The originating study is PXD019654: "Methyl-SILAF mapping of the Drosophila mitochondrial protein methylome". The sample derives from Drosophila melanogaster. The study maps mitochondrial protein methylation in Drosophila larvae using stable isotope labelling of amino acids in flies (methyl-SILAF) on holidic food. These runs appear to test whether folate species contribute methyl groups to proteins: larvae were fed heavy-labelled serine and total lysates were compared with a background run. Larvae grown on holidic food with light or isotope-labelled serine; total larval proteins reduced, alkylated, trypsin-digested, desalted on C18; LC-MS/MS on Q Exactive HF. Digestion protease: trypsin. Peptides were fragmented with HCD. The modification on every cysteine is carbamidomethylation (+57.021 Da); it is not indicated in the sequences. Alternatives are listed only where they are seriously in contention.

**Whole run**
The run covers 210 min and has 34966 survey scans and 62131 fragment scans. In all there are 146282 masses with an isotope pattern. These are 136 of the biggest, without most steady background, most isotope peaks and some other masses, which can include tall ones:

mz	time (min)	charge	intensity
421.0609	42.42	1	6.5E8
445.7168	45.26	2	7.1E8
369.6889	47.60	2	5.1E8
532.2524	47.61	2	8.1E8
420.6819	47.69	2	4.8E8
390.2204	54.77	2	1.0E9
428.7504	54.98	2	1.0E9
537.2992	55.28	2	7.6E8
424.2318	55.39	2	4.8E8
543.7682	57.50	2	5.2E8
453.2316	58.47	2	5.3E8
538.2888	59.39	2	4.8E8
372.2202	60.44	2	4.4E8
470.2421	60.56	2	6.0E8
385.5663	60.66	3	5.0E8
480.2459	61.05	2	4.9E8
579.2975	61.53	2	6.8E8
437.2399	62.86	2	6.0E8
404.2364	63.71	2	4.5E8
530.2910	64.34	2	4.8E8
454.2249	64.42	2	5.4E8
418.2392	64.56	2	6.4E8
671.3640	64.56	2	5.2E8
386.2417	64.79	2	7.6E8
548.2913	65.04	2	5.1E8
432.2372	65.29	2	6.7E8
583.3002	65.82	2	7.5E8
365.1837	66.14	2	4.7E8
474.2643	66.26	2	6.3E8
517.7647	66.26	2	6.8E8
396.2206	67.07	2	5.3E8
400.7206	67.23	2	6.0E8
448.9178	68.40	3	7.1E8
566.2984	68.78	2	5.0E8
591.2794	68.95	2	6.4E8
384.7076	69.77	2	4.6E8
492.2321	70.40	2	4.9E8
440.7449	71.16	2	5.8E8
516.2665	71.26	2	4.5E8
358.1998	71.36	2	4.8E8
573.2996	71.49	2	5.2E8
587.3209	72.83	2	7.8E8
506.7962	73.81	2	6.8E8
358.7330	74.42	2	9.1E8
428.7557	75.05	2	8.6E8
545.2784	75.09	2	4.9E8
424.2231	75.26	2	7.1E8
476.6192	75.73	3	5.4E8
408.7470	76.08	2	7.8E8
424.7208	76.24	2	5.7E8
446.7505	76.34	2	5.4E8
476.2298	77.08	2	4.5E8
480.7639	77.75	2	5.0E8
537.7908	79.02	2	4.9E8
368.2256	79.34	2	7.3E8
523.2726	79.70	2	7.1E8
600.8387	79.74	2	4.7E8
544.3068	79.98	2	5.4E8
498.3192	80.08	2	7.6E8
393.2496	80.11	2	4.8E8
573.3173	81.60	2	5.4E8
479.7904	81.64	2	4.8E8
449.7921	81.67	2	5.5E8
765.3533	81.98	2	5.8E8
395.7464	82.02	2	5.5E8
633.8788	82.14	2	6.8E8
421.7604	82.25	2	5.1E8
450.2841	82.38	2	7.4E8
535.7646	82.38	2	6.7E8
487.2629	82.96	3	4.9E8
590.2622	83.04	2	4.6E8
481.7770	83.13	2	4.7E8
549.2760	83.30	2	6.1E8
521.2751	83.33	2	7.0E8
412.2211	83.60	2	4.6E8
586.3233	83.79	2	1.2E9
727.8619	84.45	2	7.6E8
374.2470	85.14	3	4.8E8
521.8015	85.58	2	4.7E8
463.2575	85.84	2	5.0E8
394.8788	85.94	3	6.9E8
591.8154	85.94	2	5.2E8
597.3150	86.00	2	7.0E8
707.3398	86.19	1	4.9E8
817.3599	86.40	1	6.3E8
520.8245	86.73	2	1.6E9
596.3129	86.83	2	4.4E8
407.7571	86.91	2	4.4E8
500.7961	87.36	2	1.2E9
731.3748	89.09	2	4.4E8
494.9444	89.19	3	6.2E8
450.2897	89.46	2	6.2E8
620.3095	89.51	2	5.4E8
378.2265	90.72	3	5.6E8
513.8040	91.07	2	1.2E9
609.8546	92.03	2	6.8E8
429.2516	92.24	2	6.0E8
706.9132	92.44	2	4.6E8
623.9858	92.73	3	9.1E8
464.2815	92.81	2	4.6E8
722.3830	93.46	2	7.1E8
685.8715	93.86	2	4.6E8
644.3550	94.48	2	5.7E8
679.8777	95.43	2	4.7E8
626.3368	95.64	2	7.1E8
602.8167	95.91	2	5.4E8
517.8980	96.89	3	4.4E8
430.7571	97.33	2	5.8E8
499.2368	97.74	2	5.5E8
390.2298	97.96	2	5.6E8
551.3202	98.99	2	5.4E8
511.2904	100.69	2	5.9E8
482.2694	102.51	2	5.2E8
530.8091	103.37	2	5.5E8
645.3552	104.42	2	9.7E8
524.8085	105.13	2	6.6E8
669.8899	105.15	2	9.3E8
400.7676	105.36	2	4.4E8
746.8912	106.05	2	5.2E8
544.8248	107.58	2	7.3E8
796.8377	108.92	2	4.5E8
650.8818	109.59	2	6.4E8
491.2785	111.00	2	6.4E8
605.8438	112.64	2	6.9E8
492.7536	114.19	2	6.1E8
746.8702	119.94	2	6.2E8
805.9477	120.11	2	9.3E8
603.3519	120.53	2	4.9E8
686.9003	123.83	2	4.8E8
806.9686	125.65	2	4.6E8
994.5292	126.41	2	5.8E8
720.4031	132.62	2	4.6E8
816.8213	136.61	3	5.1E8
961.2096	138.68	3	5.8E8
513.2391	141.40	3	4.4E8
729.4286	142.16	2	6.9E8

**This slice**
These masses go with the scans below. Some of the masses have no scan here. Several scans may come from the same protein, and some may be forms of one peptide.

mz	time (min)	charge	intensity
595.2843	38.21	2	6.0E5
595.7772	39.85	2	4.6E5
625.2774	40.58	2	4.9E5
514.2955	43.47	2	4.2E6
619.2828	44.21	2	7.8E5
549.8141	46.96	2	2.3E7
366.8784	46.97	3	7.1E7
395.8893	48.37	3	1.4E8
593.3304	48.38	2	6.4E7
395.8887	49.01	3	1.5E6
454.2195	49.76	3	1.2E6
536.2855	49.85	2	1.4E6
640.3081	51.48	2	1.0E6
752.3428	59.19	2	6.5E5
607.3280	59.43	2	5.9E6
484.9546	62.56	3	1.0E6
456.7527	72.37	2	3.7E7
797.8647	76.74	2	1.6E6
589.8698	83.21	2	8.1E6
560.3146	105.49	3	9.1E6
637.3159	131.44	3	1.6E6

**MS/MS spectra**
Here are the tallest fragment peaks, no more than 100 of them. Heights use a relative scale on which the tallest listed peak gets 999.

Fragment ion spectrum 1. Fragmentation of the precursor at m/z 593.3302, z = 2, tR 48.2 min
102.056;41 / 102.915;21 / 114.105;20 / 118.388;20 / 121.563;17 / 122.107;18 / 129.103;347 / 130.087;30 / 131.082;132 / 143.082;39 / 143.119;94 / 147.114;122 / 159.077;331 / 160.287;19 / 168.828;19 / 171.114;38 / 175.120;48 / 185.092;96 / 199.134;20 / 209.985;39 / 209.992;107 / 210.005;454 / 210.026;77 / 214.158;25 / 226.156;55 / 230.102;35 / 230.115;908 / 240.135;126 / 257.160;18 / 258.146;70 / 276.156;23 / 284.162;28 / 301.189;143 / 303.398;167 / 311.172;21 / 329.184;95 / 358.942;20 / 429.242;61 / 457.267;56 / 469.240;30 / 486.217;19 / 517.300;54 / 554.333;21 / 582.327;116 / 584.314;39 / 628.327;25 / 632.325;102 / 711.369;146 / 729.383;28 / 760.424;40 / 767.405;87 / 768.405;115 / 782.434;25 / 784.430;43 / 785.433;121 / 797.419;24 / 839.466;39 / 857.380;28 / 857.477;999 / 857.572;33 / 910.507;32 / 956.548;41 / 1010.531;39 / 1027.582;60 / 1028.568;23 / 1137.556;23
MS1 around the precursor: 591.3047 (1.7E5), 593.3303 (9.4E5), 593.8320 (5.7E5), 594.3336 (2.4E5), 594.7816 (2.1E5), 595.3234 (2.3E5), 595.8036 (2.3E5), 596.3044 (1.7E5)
Peak annotations: 147.114 -> y1 +K, 276.156 -> y2 +E, 517.300 -> y4 +QI, 632.325 -> y5 +D, 760.424 -> y6 +K, 857.477 -> y7 +P, 429.242 -> y7^2, 956.548 -> y8 +V, 1027.582 -> y9 +A, 159.077 -> b2 +SA, 230.115 -> b3 +A, 329.184 -> b4 +V, 554.333 -> b6 +PK, 797.419 -> b8 +DQ, 910.507 -> b9 +I, 129.103 -> y1-H2O, 130.087 -> y1-NH3, 258.146 -> y2-H2O, 839.466 -> y7-H2O, 311.172 -> b4-H2O, 131.082 -> a2, 301.189 -> a4, 143.082 -> internal AA, 143.119 -> internal AV-CO, 171.114 -> internal AV, 226.156 -> internal PK, 469.240 -> internal PKDQ, 582.327 -> internal PKDQI, 711.369 -> internal PKDQIE, 102.056 -> imm(E)
Leading candidate: SAAVPKDQIEK
ID confidence: 99%
Source protein: Cytochrome c oxidase subunit 7A, mitochondrial (COX7A, Q9VHS2)

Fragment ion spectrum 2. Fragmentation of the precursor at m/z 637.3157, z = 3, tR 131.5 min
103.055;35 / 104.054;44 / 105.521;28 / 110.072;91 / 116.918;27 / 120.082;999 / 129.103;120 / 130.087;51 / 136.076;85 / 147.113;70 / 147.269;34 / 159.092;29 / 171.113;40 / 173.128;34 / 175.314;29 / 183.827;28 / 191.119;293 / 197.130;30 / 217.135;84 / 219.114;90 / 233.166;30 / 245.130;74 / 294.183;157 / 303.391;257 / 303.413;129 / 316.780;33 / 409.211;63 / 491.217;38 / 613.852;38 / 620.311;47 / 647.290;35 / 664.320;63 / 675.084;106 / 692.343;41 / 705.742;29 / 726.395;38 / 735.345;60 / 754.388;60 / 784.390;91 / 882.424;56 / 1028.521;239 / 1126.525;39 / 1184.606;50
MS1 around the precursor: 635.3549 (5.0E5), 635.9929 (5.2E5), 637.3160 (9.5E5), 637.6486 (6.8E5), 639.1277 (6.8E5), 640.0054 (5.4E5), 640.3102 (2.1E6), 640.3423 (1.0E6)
Peak annotations: 147.113 -> y1 +K, 294.183 -> y2 +F, 409.211 -> y3 +D, 784.390 -> y6 +FLD, 1028.521 -> y8 +PF, 1184.606 -> y10 +GV, 219.114 -> b2 +FA, 882.424 -> b9, 129.103 -> y1-H2O, 130.087 -> y1-NH3, 191.119 -> a2, 197.130 -> internal VP, 217.135 -> internal PF-CO, 245.130 -> internal PF, 491.217 -> internal FLDD, 620.311 -> internal PFFLD, 110.072 -> imm(H), 120.082 -> imm(F)
Leading candidate: FANGAQHGVPFFLDDFK
ID confidence: 90%
Source protein: Farmer, isoform H (frm, B7Z0B9)

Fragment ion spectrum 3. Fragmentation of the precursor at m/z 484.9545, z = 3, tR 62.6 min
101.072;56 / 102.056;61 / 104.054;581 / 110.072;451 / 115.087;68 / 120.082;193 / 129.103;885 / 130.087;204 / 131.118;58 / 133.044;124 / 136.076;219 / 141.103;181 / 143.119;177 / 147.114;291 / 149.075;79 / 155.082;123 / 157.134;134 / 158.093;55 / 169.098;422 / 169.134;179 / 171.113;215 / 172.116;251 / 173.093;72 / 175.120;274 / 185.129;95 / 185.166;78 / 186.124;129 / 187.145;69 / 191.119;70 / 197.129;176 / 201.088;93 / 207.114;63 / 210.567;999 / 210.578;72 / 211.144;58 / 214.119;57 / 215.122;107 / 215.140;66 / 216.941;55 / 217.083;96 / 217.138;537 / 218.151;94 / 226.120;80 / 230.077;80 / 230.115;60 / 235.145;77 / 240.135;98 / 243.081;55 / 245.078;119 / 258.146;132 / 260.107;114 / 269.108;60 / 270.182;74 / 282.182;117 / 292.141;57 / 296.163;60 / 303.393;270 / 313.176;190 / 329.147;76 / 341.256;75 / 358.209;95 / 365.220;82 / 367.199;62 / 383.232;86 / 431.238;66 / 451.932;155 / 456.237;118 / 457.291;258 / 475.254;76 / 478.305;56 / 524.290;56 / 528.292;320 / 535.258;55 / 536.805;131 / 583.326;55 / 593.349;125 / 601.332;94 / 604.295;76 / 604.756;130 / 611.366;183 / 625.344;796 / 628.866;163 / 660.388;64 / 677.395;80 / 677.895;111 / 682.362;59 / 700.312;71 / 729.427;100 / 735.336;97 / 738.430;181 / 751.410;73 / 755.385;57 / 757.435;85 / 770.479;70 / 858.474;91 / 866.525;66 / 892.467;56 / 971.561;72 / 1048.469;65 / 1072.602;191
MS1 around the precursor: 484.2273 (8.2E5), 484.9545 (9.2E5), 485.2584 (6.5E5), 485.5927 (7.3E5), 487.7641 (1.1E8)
Peak annotations: 147.114 -> y1 +K, 358.209 -> y3 +PN, 601.332 -> y5 +DK, 729.427 -> y6 +K, 365.220 -> y6^2, 858.474 -> y7 +E, 971.561 -> y8 +I, 1072.602 -> y9 +T, 536.805 -> y9^2, 593.349 -> y10^2 +I, 628.866 -> y11^2 +A, 677.395 -> y12^2 +P, 451.932 -> y12^3, 197.129 -> b2 +VP, 129.103 -> y1-H2O, 130.087 -> y1-NH3, 235.145 -> y4-NH3^2, 583.326 -> y5-H2O, 528.292 -> y9-NH3^2, 169.134 -> a2, 102.056 -> imm(E), 677.895 -> y12^2 isotope
Leading candidate: VPAITIEKDKPNK
ID confidence: 99%
Source protein: Farmer, isoform H (frm, B7Z0B9)

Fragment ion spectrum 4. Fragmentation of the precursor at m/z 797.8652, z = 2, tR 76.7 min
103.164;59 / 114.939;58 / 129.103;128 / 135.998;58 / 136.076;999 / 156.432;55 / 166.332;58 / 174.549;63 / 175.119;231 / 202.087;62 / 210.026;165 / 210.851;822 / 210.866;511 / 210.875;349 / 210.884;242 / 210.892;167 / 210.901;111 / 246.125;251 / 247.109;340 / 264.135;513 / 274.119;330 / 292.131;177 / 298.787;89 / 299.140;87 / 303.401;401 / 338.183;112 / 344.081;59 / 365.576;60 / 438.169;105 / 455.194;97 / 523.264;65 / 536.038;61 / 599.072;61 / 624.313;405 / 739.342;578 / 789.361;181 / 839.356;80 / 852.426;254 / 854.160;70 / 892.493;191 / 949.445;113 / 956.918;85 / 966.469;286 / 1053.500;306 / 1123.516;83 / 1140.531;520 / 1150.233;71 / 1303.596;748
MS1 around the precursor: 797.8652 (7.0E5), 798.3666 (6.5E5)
Peak annotations: 175.119 -> y1 +R, 338.183 -> y2 +Y, 523.264 -> y4 +NA, 624.313 -> y5 +T, 739.342 -> y6 +D, 852.426 -> y7 +I, 966.469 -> y8 +N, 1053.500 -> y9 +S, 1140.531 -> y10 +S, 1303.596 -> y11 +Y, 292.131 -> b2 +QY, 455.194 -> b3 +Y, 949.445 -> y8-NH3, 274.119 -> b2-H2O, 438.169 -> b3-NH3, 839.356 -> b7-NH3, 264.135 -> a2, 136.076 -> imm(Y)
Leading candidate: QYYSSNIDTNAYR
ID confidence: 99%
Source protein: Farmer, isoform H (frm, B7Z0B9)

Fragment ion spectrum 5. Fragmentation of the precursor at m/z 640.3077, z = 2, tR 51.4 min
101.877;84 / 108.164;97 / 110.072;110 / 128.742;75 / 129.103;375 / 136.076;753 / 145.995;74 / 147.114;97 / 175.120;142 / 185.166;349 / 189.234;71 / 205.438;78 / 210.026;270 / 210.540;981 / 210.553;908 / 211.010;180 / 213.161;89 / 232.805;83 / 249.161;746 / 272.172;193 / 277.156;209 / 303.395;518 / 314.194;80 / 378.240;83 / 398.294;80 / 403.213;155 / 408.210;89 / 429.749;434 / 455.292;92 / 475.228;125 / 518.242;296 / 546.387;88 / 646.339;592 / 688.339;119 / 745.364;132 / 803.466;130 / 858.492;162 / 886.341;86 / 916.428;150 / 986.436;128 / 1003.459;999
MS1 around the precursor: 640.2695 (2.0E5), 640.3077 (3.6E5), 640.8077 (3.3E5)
Peak annotations: 175.120 -> y1 +R, 475.228 -> y5, 688.339 -> y8 +GGV, 745.364 -> y9 +G, 916.428 -> y11 +GN, 1003.459 -> y12 +S, 277.156 -> b2 +YI, 986.436 -> y12-NH3, 249.161 -> a2, 136.076 -> imm(Y)
Leading candidate: YISGNGGGVGAGDR
ID confidence: 90%
Source protein: Farmer, isoform H (frm, B7Z0B9)

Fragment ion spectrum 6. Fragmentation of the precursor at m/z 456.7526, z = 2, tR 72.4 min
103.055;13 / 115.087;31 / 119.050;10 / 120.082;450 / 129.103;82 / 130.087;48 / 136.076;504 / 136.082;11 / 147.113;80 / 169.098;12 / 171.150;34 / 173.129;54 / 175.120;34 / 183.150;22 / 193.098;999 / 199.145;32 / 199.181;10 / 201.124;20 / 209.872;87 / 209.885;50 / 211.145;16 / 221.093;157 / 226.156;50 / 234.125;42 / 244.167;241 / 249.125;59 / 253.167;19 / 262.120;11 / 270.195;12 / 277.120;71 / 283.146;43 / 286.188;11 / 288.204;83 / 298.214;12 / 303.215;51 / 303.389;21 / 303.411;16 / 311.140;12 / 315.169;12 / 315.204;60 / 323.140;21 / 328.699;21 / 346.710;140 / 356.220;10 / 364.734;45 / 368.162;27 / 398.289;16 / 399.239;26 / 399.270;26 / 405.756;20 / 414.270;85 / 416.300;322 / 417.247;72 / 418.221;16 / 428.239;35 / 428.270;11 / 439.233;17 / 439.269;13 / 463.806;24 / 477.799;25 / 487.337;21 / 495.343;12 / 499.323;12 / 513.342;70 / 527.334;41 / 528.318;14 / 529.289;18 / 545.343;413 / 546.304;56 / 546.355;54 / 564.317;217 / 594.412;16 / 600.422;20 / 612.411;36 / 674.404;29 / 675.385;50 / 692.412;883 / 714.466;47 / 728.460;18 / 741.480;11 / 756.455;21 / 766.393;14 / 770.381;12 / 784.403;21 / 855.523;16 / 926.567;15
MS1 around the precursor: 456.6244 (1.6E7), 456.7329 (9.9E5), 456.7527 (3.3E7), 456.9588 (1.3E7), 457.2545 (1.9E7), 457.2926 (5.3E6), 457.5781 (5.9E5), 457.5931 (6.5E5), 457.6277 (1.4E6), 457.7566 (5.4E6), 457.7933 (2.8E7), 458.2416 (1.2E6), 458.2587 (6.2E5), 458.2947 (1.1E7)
Peak annotations: 147.113 -> y1 +K, 303.215 -> y2 +R, 416.300 -> y3 +I, 545.343 -> y4 +E, 692.412 -> y5 +F, 346.710 -> y5^2, 428.239 -> y6^2 +Y, 221.093 -> b2 +GY, 368.162 -> b3 +F, 766.393 -> b6 +EIR, 129.103 -> y1-H2O, 130.087 -> y1-NH3, 286.188 -> y2-NH3, 398.289 -> y3-H2O, 399.270 -> y3-NH3, 527.334 -> y4-H2O, 528.318 -> y4-NH3, 674.404 -> y5-H2O, 675.385 -> y5-NH3, 193.098 -> a2, 249.125 -> internal FE-CO, 270.195 -> internal IR, 277.120 -> internal FE, 283.146 -> internal YF-CO, 311.140 -> internal YF, 399.239 -> internal EIR, 546.304 -> internal FEIR, 120.082 -> imm(F), 136.076 -> imm(Y)
Leading candidate: GYFEIRK
ID confidence: 99%
Source protein: Cytochrome c oxidase subunit 7A, mitochondrial (COX7A, Q9VHS2)
Another precursor seems to contribute: NFRKPLVVVAPK, 3+, precursor 456.62. Ions: 244.167 -> y2, 262.120 -> b2, 315.204 -> y3, 414.270 -> y4, 418.221 -> b3, 513.342 -> y5, 612.411 -> y6, 756.455 -> b6, 855.523 -> b7

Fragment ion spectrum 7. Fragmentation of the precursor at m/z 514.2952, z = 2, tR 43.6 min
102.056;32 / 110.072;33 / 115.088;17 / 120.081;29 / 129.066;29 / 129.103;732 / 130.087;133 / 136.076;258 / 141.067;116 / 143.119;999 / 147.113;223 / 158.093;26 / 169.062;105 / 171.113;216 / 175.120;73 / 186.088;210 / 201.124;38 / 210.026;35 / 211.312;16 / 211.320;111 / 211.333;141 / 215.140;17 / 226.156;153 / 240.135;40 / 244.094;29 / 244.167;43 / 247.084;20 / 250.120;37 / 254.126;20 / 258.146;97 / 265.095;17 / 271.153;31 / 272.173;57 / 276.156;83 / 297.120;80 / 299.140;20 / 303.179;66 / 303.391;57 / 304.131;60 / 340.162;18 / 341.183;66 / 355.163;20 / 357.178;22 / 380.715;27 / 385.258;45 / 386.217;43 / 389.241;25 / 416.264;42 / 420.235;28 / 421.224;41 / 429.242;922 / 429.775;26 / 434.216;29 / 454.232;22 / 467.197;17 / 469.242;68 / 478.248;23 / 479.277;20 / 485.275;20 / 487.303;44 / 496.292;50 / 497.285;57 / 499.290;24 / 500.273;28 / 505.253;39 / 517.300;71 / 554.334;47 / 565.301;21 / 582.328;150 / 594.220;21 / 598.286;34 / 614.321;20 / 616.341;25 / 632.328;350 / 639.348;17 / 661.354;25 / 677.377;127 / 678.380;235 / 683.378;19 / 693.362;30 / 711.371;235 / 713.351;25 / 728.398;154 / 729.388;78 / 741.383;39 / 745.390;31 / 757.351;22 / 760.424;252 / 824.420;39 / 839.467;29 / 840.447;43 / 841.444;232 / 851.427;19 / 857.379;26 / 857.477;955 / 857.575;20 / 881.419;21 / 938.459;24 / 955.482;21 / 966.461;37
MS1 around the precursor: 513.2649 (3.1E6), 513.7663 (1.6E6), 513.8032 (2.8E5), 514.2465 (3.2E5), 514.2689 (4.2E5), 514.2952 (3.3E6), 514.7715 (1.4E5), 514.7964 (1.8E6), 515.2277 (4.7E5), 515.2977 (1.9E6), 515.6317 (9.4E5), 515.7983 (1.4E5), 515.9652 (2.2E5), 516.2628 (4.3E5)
Compared with scan 1, this peptide measures about 158.07 Da lighter. The peaks in common include scan 1's y1, y2, y4, y5, y6, y7 and y7^2. Moved by the same mass: that scan's b4 to 171.113 (b2 here), b8 to 639.348 (b6 here).
Peak annotations: 147.113 -> y1 +K, 276.156 -> y2 +E, 389.241 -> y3 +I, 517.300 -> y4 +Q, 632.328 -> y5 +D, 760.424 -> y6 +K, 380.715 -> y6^2, 857.477 -> y7 +P, 429.242 -> y7^2, 171.113 -> b2 +AV, 639.348 -> b6, 129.103 -> y1-H2O, 130.087 -> y1-NH3, 258.146 -> y2-H2O, 499.290 -> y4-H2O, 500.273 -> y4-NH3, 614.321 -> y5-H2O, 839.467 -> y7-H2O, 840.447 -> y7-NH3, 420.235 -> y7-H2O^2, 143.119 -> a2, 226.156 -> internal PK, 244.094 -> internal DQ, 341.183 -> internal PKD, 357.178 -> internal DQI, 469.242 -> internal PKDQ, 485.275 -> internal KDQI, 582.328 -> internal PKDQI, 711.371 -> internal PKDQIE, 102.056 -> imm(E)
Leading candidate: AVPKDQIEK
ID confidence: 99%
Source protein: Cytochrome c oxidase subunit 7A, mitochondrial (COX7A, Q9VHS2)

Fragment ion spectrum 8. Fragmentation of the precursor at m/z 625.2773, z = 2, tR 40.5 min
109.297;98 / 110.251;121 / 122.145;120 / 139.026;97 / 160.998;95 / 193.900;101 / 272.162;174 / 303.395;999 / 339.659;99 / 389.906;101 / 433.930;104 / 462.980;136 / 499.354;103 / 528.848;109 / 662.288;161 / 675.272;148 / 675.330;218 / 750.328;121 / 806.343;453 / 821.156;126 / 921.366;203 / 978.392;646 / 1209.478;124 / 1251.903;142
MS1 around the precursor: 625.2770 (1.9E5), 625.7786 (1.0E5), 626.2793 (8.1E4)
Peak annotations: 662.288 -> y7, 806.343 -> y9 +GS, 921.366 -> y10 +D, 978.392 -> y11 +G, 272.162 -> b3 +TGL
Leading candidate: TGLGDGSGNGSGDR
ID confidence: 90%
Source protein: Farmer, isoform H (frm, B7Z0B9)

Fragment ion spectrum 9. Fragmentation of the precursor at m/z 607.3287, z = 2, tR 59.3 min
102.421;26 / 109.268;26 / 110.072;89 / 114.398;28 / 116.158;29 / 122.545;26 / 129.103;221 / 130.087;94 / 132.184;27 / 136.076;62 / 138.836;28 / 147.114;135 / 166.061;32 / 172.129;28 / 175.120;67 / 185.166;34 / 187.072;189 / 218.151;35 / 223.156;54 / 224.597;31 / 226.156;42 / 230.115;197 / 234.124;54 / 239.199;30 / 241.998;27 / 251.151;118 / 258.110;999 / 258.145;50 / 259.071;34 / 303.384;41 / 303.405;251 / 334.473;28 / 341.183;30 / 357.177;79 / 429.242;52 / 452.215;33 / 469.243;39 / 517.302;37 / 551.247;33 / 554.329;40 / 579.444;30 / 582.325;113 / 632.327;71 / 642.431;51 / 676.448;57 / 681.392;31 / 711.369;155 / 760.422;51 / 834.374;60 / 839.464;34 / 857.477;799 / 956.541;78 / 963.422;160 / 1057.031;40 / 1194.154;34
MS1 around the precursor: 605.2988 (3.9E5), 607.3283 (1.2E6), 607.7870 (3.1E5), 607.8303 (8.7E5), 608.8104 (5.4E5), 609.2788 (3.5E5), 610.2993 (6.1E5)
Compared with scan 1, this peptide measures about 28.00 Da heavier. Recurring here: that scan's y1, y4, y5, y6, y7, y7^2 and y8. Moved by the same mass: that scan's b2 to 187.072, b3 to 258.110, b4 to 357.177, b6 to 582.325.
Peak annotations: 147.114 -> y1 +K, 517.302 -> y4 +QIE, 632.327 -> y5 +D, 760.422 -> y6 +K, 857.477 -> y7 +P, 429.242 -> y7^2, 956.541 -> y8 +V, 187.072 -> b2 +[+27.9949]-SA, 258.110 -> b3 +A, 357.177 -> b4 +V, 582.325 -> b6 +PK, 129.103 -> y1-H2O, 130.087 -> y1-NH3, 258.145 -> y2-H2O, 839.464 -> y7-H2O, 230.115 -> a3, 554.329 -> a6, 226.156 -> internal PK, 341.183 -> internal PKD, 469.243 -> internal PKDQ, 711.369 -> internal PKDQIE
Leading candidate: [+27.9949]-SAAVPKDQIEK
ID confidence: 85%
Other contenders: S[+27.9949]AAVPKDQIEK (5%)
Same sequence; the site is what is uncertain.
Source protein: Cytochrome c oxidase subunit 7A, mitochondrial (COX7A, Q9VHS2)

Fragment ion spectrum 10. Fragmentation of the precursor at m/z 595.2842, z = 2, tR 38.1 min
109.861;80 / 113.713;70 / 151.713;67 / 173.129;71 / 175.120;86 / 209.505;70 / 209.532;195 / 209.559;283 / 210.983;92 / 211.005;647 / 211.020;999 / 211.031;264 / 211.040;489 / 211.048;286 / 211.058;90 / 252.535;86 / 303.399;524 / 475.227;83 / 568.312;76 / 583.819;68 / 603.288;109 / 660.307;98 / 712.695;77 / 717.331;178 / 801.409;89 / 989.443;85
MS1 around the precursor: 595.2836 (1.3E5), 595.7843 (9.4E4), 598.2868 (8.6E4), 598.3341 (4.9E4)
Peak annotations: 175.120 -> y1 +R, 475.227 -> y5, 603.288 -> y7 +GA, 660.307 -> y8 +G, 717.331 -> y9 +G, 989.443 -> y12 +TGN, 173.129 -> a2
Leading candidate: ISTGNGGGAGAGDR
ID confidence: 90%
Source protein: Farmer, isoform H (frm, B7Z0B9)

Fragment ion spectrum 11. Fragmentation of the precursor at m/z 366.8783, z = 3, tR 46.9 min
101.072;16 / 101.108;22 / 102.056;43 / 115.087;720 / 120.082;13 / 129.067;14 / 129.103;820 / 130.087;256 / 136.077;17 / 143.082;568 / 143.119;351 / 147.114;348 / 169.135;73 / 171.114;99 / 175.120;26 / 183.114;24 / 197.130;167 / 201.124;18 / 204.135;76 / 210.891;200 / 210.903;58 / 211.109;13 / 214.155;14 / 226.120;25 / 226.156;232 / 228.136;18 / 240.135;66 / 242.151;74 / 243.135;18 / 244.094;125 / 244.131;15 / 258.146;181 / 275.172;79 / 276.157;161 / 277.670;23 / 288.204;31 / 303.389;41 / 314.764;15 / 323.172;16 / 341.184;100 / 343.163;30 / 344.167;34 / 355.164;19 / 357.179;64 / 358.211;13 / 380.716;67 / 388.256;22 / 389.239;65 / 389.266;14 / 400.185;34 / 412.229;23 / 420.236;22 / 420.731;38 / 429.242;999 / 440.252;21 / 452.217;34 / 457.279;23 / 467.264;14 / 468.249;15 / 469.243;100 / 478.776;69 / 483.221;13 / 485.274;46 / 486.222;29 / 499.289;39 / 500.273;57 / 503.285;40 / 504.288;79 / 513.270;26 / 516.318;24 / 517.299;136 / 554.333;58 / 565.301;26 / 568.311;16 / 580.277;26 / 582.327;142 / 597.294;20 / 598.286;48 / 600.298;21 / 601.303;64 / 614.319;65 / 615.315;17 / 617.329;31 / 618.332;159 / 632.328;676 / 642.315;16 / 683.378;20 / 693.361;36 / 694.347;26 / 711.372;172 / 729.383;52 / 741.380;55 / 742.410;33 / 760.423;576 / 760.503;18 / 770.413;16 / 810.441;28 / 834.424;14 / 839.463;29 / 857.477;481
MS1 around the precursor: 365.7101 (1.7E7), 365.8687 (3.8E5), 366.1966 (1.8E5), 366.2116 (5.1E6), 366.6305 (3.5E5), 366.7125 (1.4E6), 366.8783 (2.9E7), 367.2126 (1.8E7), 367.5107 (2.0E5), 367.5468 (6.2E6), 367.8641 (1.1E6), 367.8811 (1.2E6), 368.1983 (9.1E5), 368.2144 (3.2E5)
Compared with scan 7, this peptide measures about 71.04 Da heavier. Recurring here: scan 7's y2, y3, y4, y5, y6, y6^2, y7 and y7^2. Moved by the same mass: scan 7's b2 to 242.151 (b3 here).
Peak annotations: 147.114 -> y1 +K, 276.157 -> y2 +E, 389.239 -> y3 +I, 517.299 -> y4 +Q, 632.328 -> y5 +D, 760.423 -> y6 +K, 380.716 -> y6^2, 857.477 -> y7 +P, 429.242 -> y7^2, 478.776 -> y8^2 +V, 143.082 -> b2 +AA, 242.151 -> b3 +V, 582.327 -> b6 +PKD, 129.103 -> y1-H2O, 130.087 -> y1-NH3, 258.146 -> y2-H2O, 499.289 -> y4-H2O, 500.273 -> y4-NH3, 614.319 -> y5-H2O, 742.410 -> y6-H2O, 839.463 -> y7-H2O, 420.236 -> y7-H2O^2, 420.731 -> y7-NH3^2, 565.301 -> b6-NH3, 693.361 -> b7-NH3, 468.249 -> b9-NH3^2, 115.087 -> a2, 214.155 -> a3, 554.333 -> a6, 143.119 -> internal AV-CO, 169.135 -> internal VP-CO, 171.114 -> internal AV, 197.130 -> internal VP, 226.156 -> internal PK, 243.135 -> internal IE, 244.094 -> internal DQ, 244.131 -> internal KD, 341.184 -> internal PKD, 357.179 -> internal DQI, 440.252 -> internal VPKD, 469.243 -> internal PKDQ, 485.274 -> internal KDQI, 486.222 -> internal DQIE, 711.372 -> internal PKDQIE, 101.072 -> imm(Q), 101.108 -> imm(K), 102.056 -> imm(E)
Leading candidate: AAVPKDQIEK
ID confidence: 99%
Source protein: Cytochrome c oxidase subunit 7A, mitochondrial (COX7A, Q9VHS2)

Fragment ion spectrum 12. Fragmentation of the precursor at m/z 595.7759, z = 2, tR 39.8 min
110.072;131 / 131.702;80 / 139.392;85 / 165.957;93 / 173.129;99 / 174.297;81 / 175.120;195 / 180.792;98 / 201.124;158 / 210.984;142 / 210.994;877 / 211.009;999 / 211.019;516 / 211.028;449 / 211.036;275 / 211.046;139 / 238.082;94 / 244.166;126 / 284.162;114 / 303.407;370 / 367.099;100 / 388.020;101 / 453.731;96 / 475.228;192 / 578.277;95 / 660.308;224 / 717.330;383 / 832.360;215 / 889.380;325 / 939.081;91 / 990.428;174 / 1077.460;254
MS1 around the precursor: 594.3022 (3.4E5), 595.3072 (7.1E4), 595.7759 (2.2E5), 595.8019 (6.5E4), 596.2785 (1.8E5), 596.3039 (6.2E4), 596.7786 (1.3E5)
Against scan 10, this peptide measures about 0.98 Da heavier. Recurring here: that scan's y1, y5, y8 and y9. Shifted by that mass: that scan's y12 to 990.428.
Peak annotations: 175.120 -> y1 +R, 475.228 -> y5, 660.308 -> y8 +GGA, 717.330 -> y9 +G, 832.360 -> y10 +N[+0.9840], 889.380 -> y11 +G, 990.428 -> y12 +T, 1077.460 -> y13 +S, 201.124 -> b2 +IS, 284.162 -> b3-H2O, 173.129 -> a2
Leading candidate: ISTGN[+0.9840]GGGAGAGDR
ID confidence: 99%
Source protein: Farmer, isoform H (frm, B7Z0B9)

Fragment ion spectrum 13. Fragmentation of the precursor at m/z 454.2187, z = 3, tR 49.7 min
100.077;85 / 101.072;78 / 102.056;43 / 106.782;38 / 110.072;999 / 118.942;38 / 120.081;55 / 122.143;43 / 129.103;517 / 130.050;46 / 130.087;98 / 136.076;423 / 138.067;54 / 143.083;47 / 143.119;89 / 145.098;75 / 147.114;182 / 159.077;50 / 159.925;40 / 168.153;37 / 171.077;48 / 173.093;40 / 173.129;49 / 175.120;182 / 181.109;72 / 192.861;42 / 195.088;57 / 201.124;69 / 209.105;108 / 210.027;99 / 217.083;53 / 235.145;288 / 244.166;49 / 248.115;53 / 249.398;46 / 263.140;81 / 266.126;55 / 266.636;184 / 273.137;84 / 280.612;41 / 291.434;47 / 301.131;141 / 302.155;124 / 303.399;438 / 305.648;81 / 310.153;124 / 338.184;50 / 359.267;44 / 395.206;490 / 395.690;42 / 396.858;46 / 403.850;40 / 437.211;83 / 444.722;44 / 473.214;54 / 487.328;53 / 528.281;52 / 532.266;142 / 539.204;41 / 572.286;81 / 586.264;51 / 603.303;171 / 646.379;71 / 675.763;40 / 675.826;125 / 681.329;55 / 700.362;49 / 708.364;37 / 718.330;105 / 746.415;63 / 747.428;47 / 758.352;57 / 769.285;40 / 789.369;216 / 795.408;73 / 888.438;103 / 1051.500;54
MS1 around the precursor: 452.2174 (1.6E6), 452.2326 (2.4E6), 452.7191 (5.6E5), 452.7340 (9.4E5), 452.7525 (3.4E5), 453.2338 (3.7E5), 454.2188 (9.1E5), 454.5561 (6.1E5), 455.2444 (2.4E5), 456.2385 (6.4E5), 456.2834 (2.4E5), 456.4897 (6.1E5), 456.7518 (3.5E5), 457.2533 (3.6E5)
Peak annotations: 175.120 -> y1 +R, 338.184 -> y2 +Y, 395.206 -> y3 +G, 532.266 -> y4 +H, 266.636 -> y4^2, 603.303 -> y5 +A, 302.155 -> y5^2, 718.330 -> y6 +D, 789.369 -> y7 +A, 888.438 -> y8 +V, 444.722 -> y8^2, 1051.500 -> y9 +Y, 396.858 -> y10^3 +H, 173.093 -> b2 +AT, 310.153 -> b3 +H, 473.214 -> b4 +Y, 572.286 -> b5 +V, 758.352 -> b7 +AD, 145.098 -> a2, 181.109 -> internal AH-CO, 195.088 -> internal HG, 209.105 -> internal AH, 235.145 -> internal YV-CO, 263.140 -> internal YV, 266.126 -> internal AHG, 273.137 -> internal HY-CO, 301.131 -> internal HY, 110.072 -> imm(H), 136.076 -> imm(Y)
Leading candidate: ATHYVADAHGYR
ID confidence: 99%
Source protein: Farmer, isoform H (frm, B7Z0B9)

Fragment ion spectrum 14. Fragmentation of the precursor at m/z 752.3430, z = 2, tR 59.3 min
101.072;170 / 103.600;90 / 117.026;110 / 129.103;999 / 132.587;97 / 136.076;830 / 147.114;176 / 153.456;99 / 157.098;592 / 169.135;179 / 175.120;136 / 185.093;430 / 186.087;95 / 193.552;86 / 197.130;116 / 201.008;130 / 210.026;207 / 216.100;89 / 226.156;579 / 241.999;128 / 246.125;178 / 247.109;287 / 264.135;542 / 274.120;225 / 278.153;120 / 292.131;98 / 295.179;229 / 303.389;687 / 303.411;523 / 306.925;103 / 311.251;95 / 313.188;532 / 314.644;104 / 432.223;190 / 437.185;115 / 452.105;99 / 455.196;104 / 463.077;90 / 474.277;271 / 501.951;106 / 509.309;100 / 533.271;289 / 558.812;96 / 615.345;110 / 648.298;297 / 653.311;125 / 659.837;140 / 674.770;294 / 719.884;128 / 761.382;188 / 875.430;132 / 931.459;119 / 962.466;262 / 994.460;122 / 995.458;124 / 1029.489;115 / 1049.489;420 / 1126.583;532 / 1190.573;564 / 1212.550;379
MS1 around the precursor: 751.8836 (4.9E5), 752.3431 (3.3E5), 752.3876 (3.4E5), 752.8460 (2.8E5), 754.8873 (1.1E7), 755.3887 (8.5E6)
Peak annotations: 147.114 -> y1 +K, 432.223 -> y4 +NNG, 533.271 -> y5 +T, 648.298 -> y6 +D, 761.382 -> y7 +I, 875.430 -> y8 +N, 962.466 -> y9 +S, 1049.489 -> y10 +S, 1212.550 -> y11 +Y, 292.131 -> b2 +QY, 455.196 -> b3 +Y, 129.103 -> y1-H2O, 274.120 -> b2-H2O, 437.185 -> b3-H2O, 101.072 -> a1, 264.135 -> a2, 136.076 -> imm(Y)
Leading candidate: QYYSSNIDTNNGK
ID confidence: 99%
Source protein: a variant or close relative of Farmer, isoform H (frm, B7Z0B9)
Another precursor seems to contribute: SPKPVAACAM[+15.9949]PVMK, 2+, precursor 751.88. Ions: 185.093 -> b2, 278.153 -> y2, 313.188 -> b3, 474.277 -> y4, 509.309 -> b5, 994.460 -> y9, 1029.489 -> b10, 1190.573 -> y11

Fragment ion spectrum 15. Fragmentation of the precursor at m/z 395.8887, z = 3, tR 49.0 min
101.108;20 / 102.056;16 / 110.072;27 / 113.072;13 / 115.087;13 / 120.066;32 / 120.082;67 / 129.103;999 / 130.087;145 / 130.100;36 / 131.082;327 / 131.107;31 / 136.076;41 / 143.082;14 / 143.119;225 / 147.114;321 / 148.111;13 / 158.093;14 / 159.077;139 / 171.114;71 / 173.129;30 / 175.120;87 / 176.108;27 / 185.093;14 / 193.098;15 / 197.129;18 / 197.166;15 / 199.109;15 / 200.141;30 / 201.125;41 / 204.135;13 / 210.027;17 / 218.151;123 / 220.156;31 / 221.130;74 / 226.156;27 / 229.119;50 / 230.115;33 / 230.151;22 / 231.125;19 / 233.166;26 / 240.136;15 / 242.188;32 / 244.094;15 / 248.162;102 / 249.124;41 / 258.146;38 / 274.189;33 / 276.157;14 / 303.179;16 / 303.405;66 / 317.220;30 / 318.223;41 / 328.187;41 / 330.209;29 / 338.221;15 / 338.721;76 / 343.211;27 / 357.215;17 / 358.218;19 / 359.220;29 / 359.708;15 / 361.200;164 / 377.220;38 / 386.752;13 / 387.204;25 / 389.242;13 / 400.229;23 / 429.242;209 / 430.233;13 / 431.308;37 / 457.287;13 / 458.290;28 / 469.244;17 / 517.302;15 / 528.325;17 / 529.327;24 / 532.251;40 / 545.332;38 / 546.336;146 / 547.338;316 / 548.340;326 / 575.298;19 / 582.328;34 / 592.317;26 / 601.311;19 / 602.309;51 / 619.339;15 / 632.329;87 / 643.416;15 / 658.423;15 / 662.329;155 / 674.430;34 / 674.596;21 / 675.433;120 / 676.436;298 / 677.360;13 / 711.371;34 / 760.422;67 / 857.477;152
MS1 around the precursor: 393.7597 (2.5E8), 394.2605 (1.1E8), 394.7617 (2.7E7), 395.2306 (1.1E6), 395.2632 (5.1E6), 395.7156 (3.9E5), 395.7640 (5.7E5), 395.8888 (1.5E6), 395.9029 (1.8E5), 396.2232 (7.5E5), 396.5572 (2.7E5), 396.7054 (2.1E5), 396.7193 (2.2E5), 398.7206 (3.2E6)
The same neutral mass as scan 1, at another charge. The peaks in common include scan 1's b3, y1, y2, y4, y5, y6, y7 and y7^2.
Peak annotations: 147.114 -> y1 +K, 276.157 -> y2 +E, 389.242 -> y3 +I, 517.302 -> y4 +Q, 632.329 -> y5 +D, 760.422 -> y6 +K, 857.477 -> y7 +P, 429.242 -> y7^2, 159.077 -> b2 +SA, 230.115 -> b3 +A, 129.103 -> y1-H2O, 130.087 -> y1-NH3, 258.146 -> y2-H2O, 131.082 -> a2, 469.244 -> internal PKDQ, 582.328 -> internal PKDQI, 711.371 -> internal PKDQIE, 101.108 -> imm(K), 102.056 -> imm(E)
Leading candidate: SAAVPKDQIEK
ID confidence: 99%
Source protein: Cytochrome c oxidase subunit 7A, mitochondrial (COX7A, Q9VHS2)

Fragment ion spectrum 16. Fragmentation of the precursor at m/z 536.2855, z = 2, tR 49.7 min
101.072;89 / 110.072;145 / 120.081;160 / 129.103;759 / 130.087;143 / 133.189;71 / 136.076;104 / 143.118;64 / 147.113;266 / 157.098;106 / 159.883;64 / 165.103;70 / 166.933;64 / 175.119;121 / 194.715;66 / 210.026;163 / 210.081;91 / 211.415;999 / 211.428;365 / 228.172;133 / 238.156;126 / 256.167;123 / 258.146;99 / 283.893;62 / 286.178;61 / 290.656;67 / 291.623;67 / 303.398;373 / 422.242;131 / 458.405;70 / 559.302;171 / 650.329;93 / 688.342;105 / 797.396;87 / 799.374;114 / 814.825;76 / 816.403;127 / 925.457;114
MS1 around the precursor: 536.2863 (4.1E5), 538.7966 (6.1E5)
Peak annotations: 147.113 -> y1 +K, 422.242 -> y3 +FQ, 559.302 -> y4 +H, 688.342 -> y5 +E, 816.403 -> y6 +Q, 157.098 -> b1 +[+27.9949]-K, 256.167 -> b2 +V, 650.329 -> b5 +QEH, 797.396 -> b6 +F, 925.457 -> b7 +Q, 130.087 -> y1-NH3, 258.146 -> y2-NH3, 799.374 -> y6-NH3, 238.156 -> b2-H2O, 129.103 -> a1, 228.172 -> a2, 101.072 -> imm(Q), 110.072 -> imm(H), 120.081 -> imm(F)
Leading candidate: [+27.9949]-KVQEHFQK
ID confidence: 80%
Other contenders: K[+27.9949]VQEHFQK (5%)
Same sequence; the site is what is uncertain.
Source protein: Cytochrome c oxidase subunit 7A, mitochondrial (COX7A, Q9VHS2)

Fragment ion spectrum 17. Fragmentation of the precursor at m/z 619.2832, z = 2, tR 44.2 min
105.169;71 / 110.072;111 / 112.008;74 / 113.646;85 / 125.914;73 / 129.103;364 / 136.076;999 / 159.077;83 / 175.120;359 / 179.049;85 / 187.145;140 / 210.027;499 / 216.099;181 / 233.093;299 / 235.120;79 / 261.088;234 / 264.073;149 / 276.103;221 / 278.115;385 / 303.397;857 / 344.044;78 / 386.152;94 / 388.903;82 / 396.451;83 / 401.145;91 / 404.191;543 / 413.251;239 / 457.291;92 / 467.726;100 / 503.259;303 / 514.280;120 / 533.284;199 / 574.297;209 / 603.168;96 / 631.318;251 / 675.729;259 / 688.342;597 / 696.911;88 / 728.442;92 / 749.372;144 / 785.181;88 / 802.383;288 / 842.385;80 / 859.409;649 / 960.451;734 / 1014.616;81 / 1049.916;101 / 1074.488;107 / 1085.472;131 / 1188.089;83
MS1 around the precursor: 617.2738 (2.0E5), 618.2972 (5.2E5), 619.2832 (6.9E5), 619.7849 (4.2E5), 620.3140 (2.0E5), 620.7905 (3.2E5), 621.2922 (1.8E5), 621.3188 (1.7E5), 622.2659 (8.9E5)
Peak annotations: 175.120 -> y1 +R, 404.191 -> y4 +GGD, 503.259 -> y5 +V, 574.297 -> y6 +A, 631.318 -> y7 +G, 688.342 -> y8 +G, 802.383 -> y9 +N, 859.409 -> y10 +G, 960.451 -> y11 +T, 1074.488 -> y12 +N, 278.115 -> b2 +YN, 842.385 -> y10-NH3, 261.088 -> b2-NH3, 159.077 -> internal TG, 216.099 -> internal NT, 136.076 -> imm(Y)
Leading candidate: YNTGNGGAVGGDR
ID confidence: 99%
Source protein: Farmer, isoform H (frm, B7Z0B9)

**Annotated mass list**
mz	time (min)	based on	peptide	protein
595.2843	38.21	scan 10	ISTGNGGGAGAGDR	frm
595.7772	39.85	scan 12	ISTGN[+0.9840]GGGAGAGDR	frm
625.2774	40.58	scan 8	TGLGDGSGNGSGDR	frm
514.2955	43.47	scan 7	AVPKDQIEK	COX7A
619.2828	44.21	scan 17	YNTGNGGAVGGDR	frm
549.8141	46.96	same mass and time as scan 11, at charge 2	AAVPKDQIEK	COX7A
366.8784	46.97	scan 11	AAVPKDQIEK	COX7A
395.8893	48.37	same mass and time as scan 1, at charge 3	SAAVPKDQIEK	COX7A
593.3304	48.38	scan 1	SAAVPKDQIEK	COX7A
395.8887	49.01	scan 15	SAAVPKDQIEK	COX7A
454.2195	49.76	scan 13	ATHYVADAHGYR	frm
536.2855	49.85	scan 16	[+27.9949]-KVQEHFQK (site uncertain)	COX7A
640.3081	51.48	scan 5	YISGNGGGVGAGDR	frm
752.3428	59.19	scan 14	QYYSSNIDTNNGK	a variant or close relative of frm
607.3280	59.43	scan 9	[+27.9949]-SAAVPKDQIEK (site uncertain)	COX7A
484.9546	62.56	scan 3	VPAITIEKDKPNK	frm
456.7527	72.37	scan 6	GYFEIRK	COX7A
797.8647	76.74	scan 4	QYYSSNIDTNAYR	frm
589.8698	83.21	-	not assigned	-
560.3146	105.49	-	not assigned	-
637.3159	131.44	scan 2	FANGAQHGVPFFLDDFK	frm

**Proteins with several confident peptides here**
- Scans 1, 6, 7, 9, 11, 15 and 16: 5 peptides of Cytochrome c oxidase subunit 7A, mitochondrial (COX7A, Q9VHS2). These scans cover residues 20-44 of its 89 residues.
- Scans 2, 3, 4, 5, 8, 10, 12, 13, 14 and 17: 9 peptides of Farmer, isoform H (frm, B7Z0B9) or of its close relatives.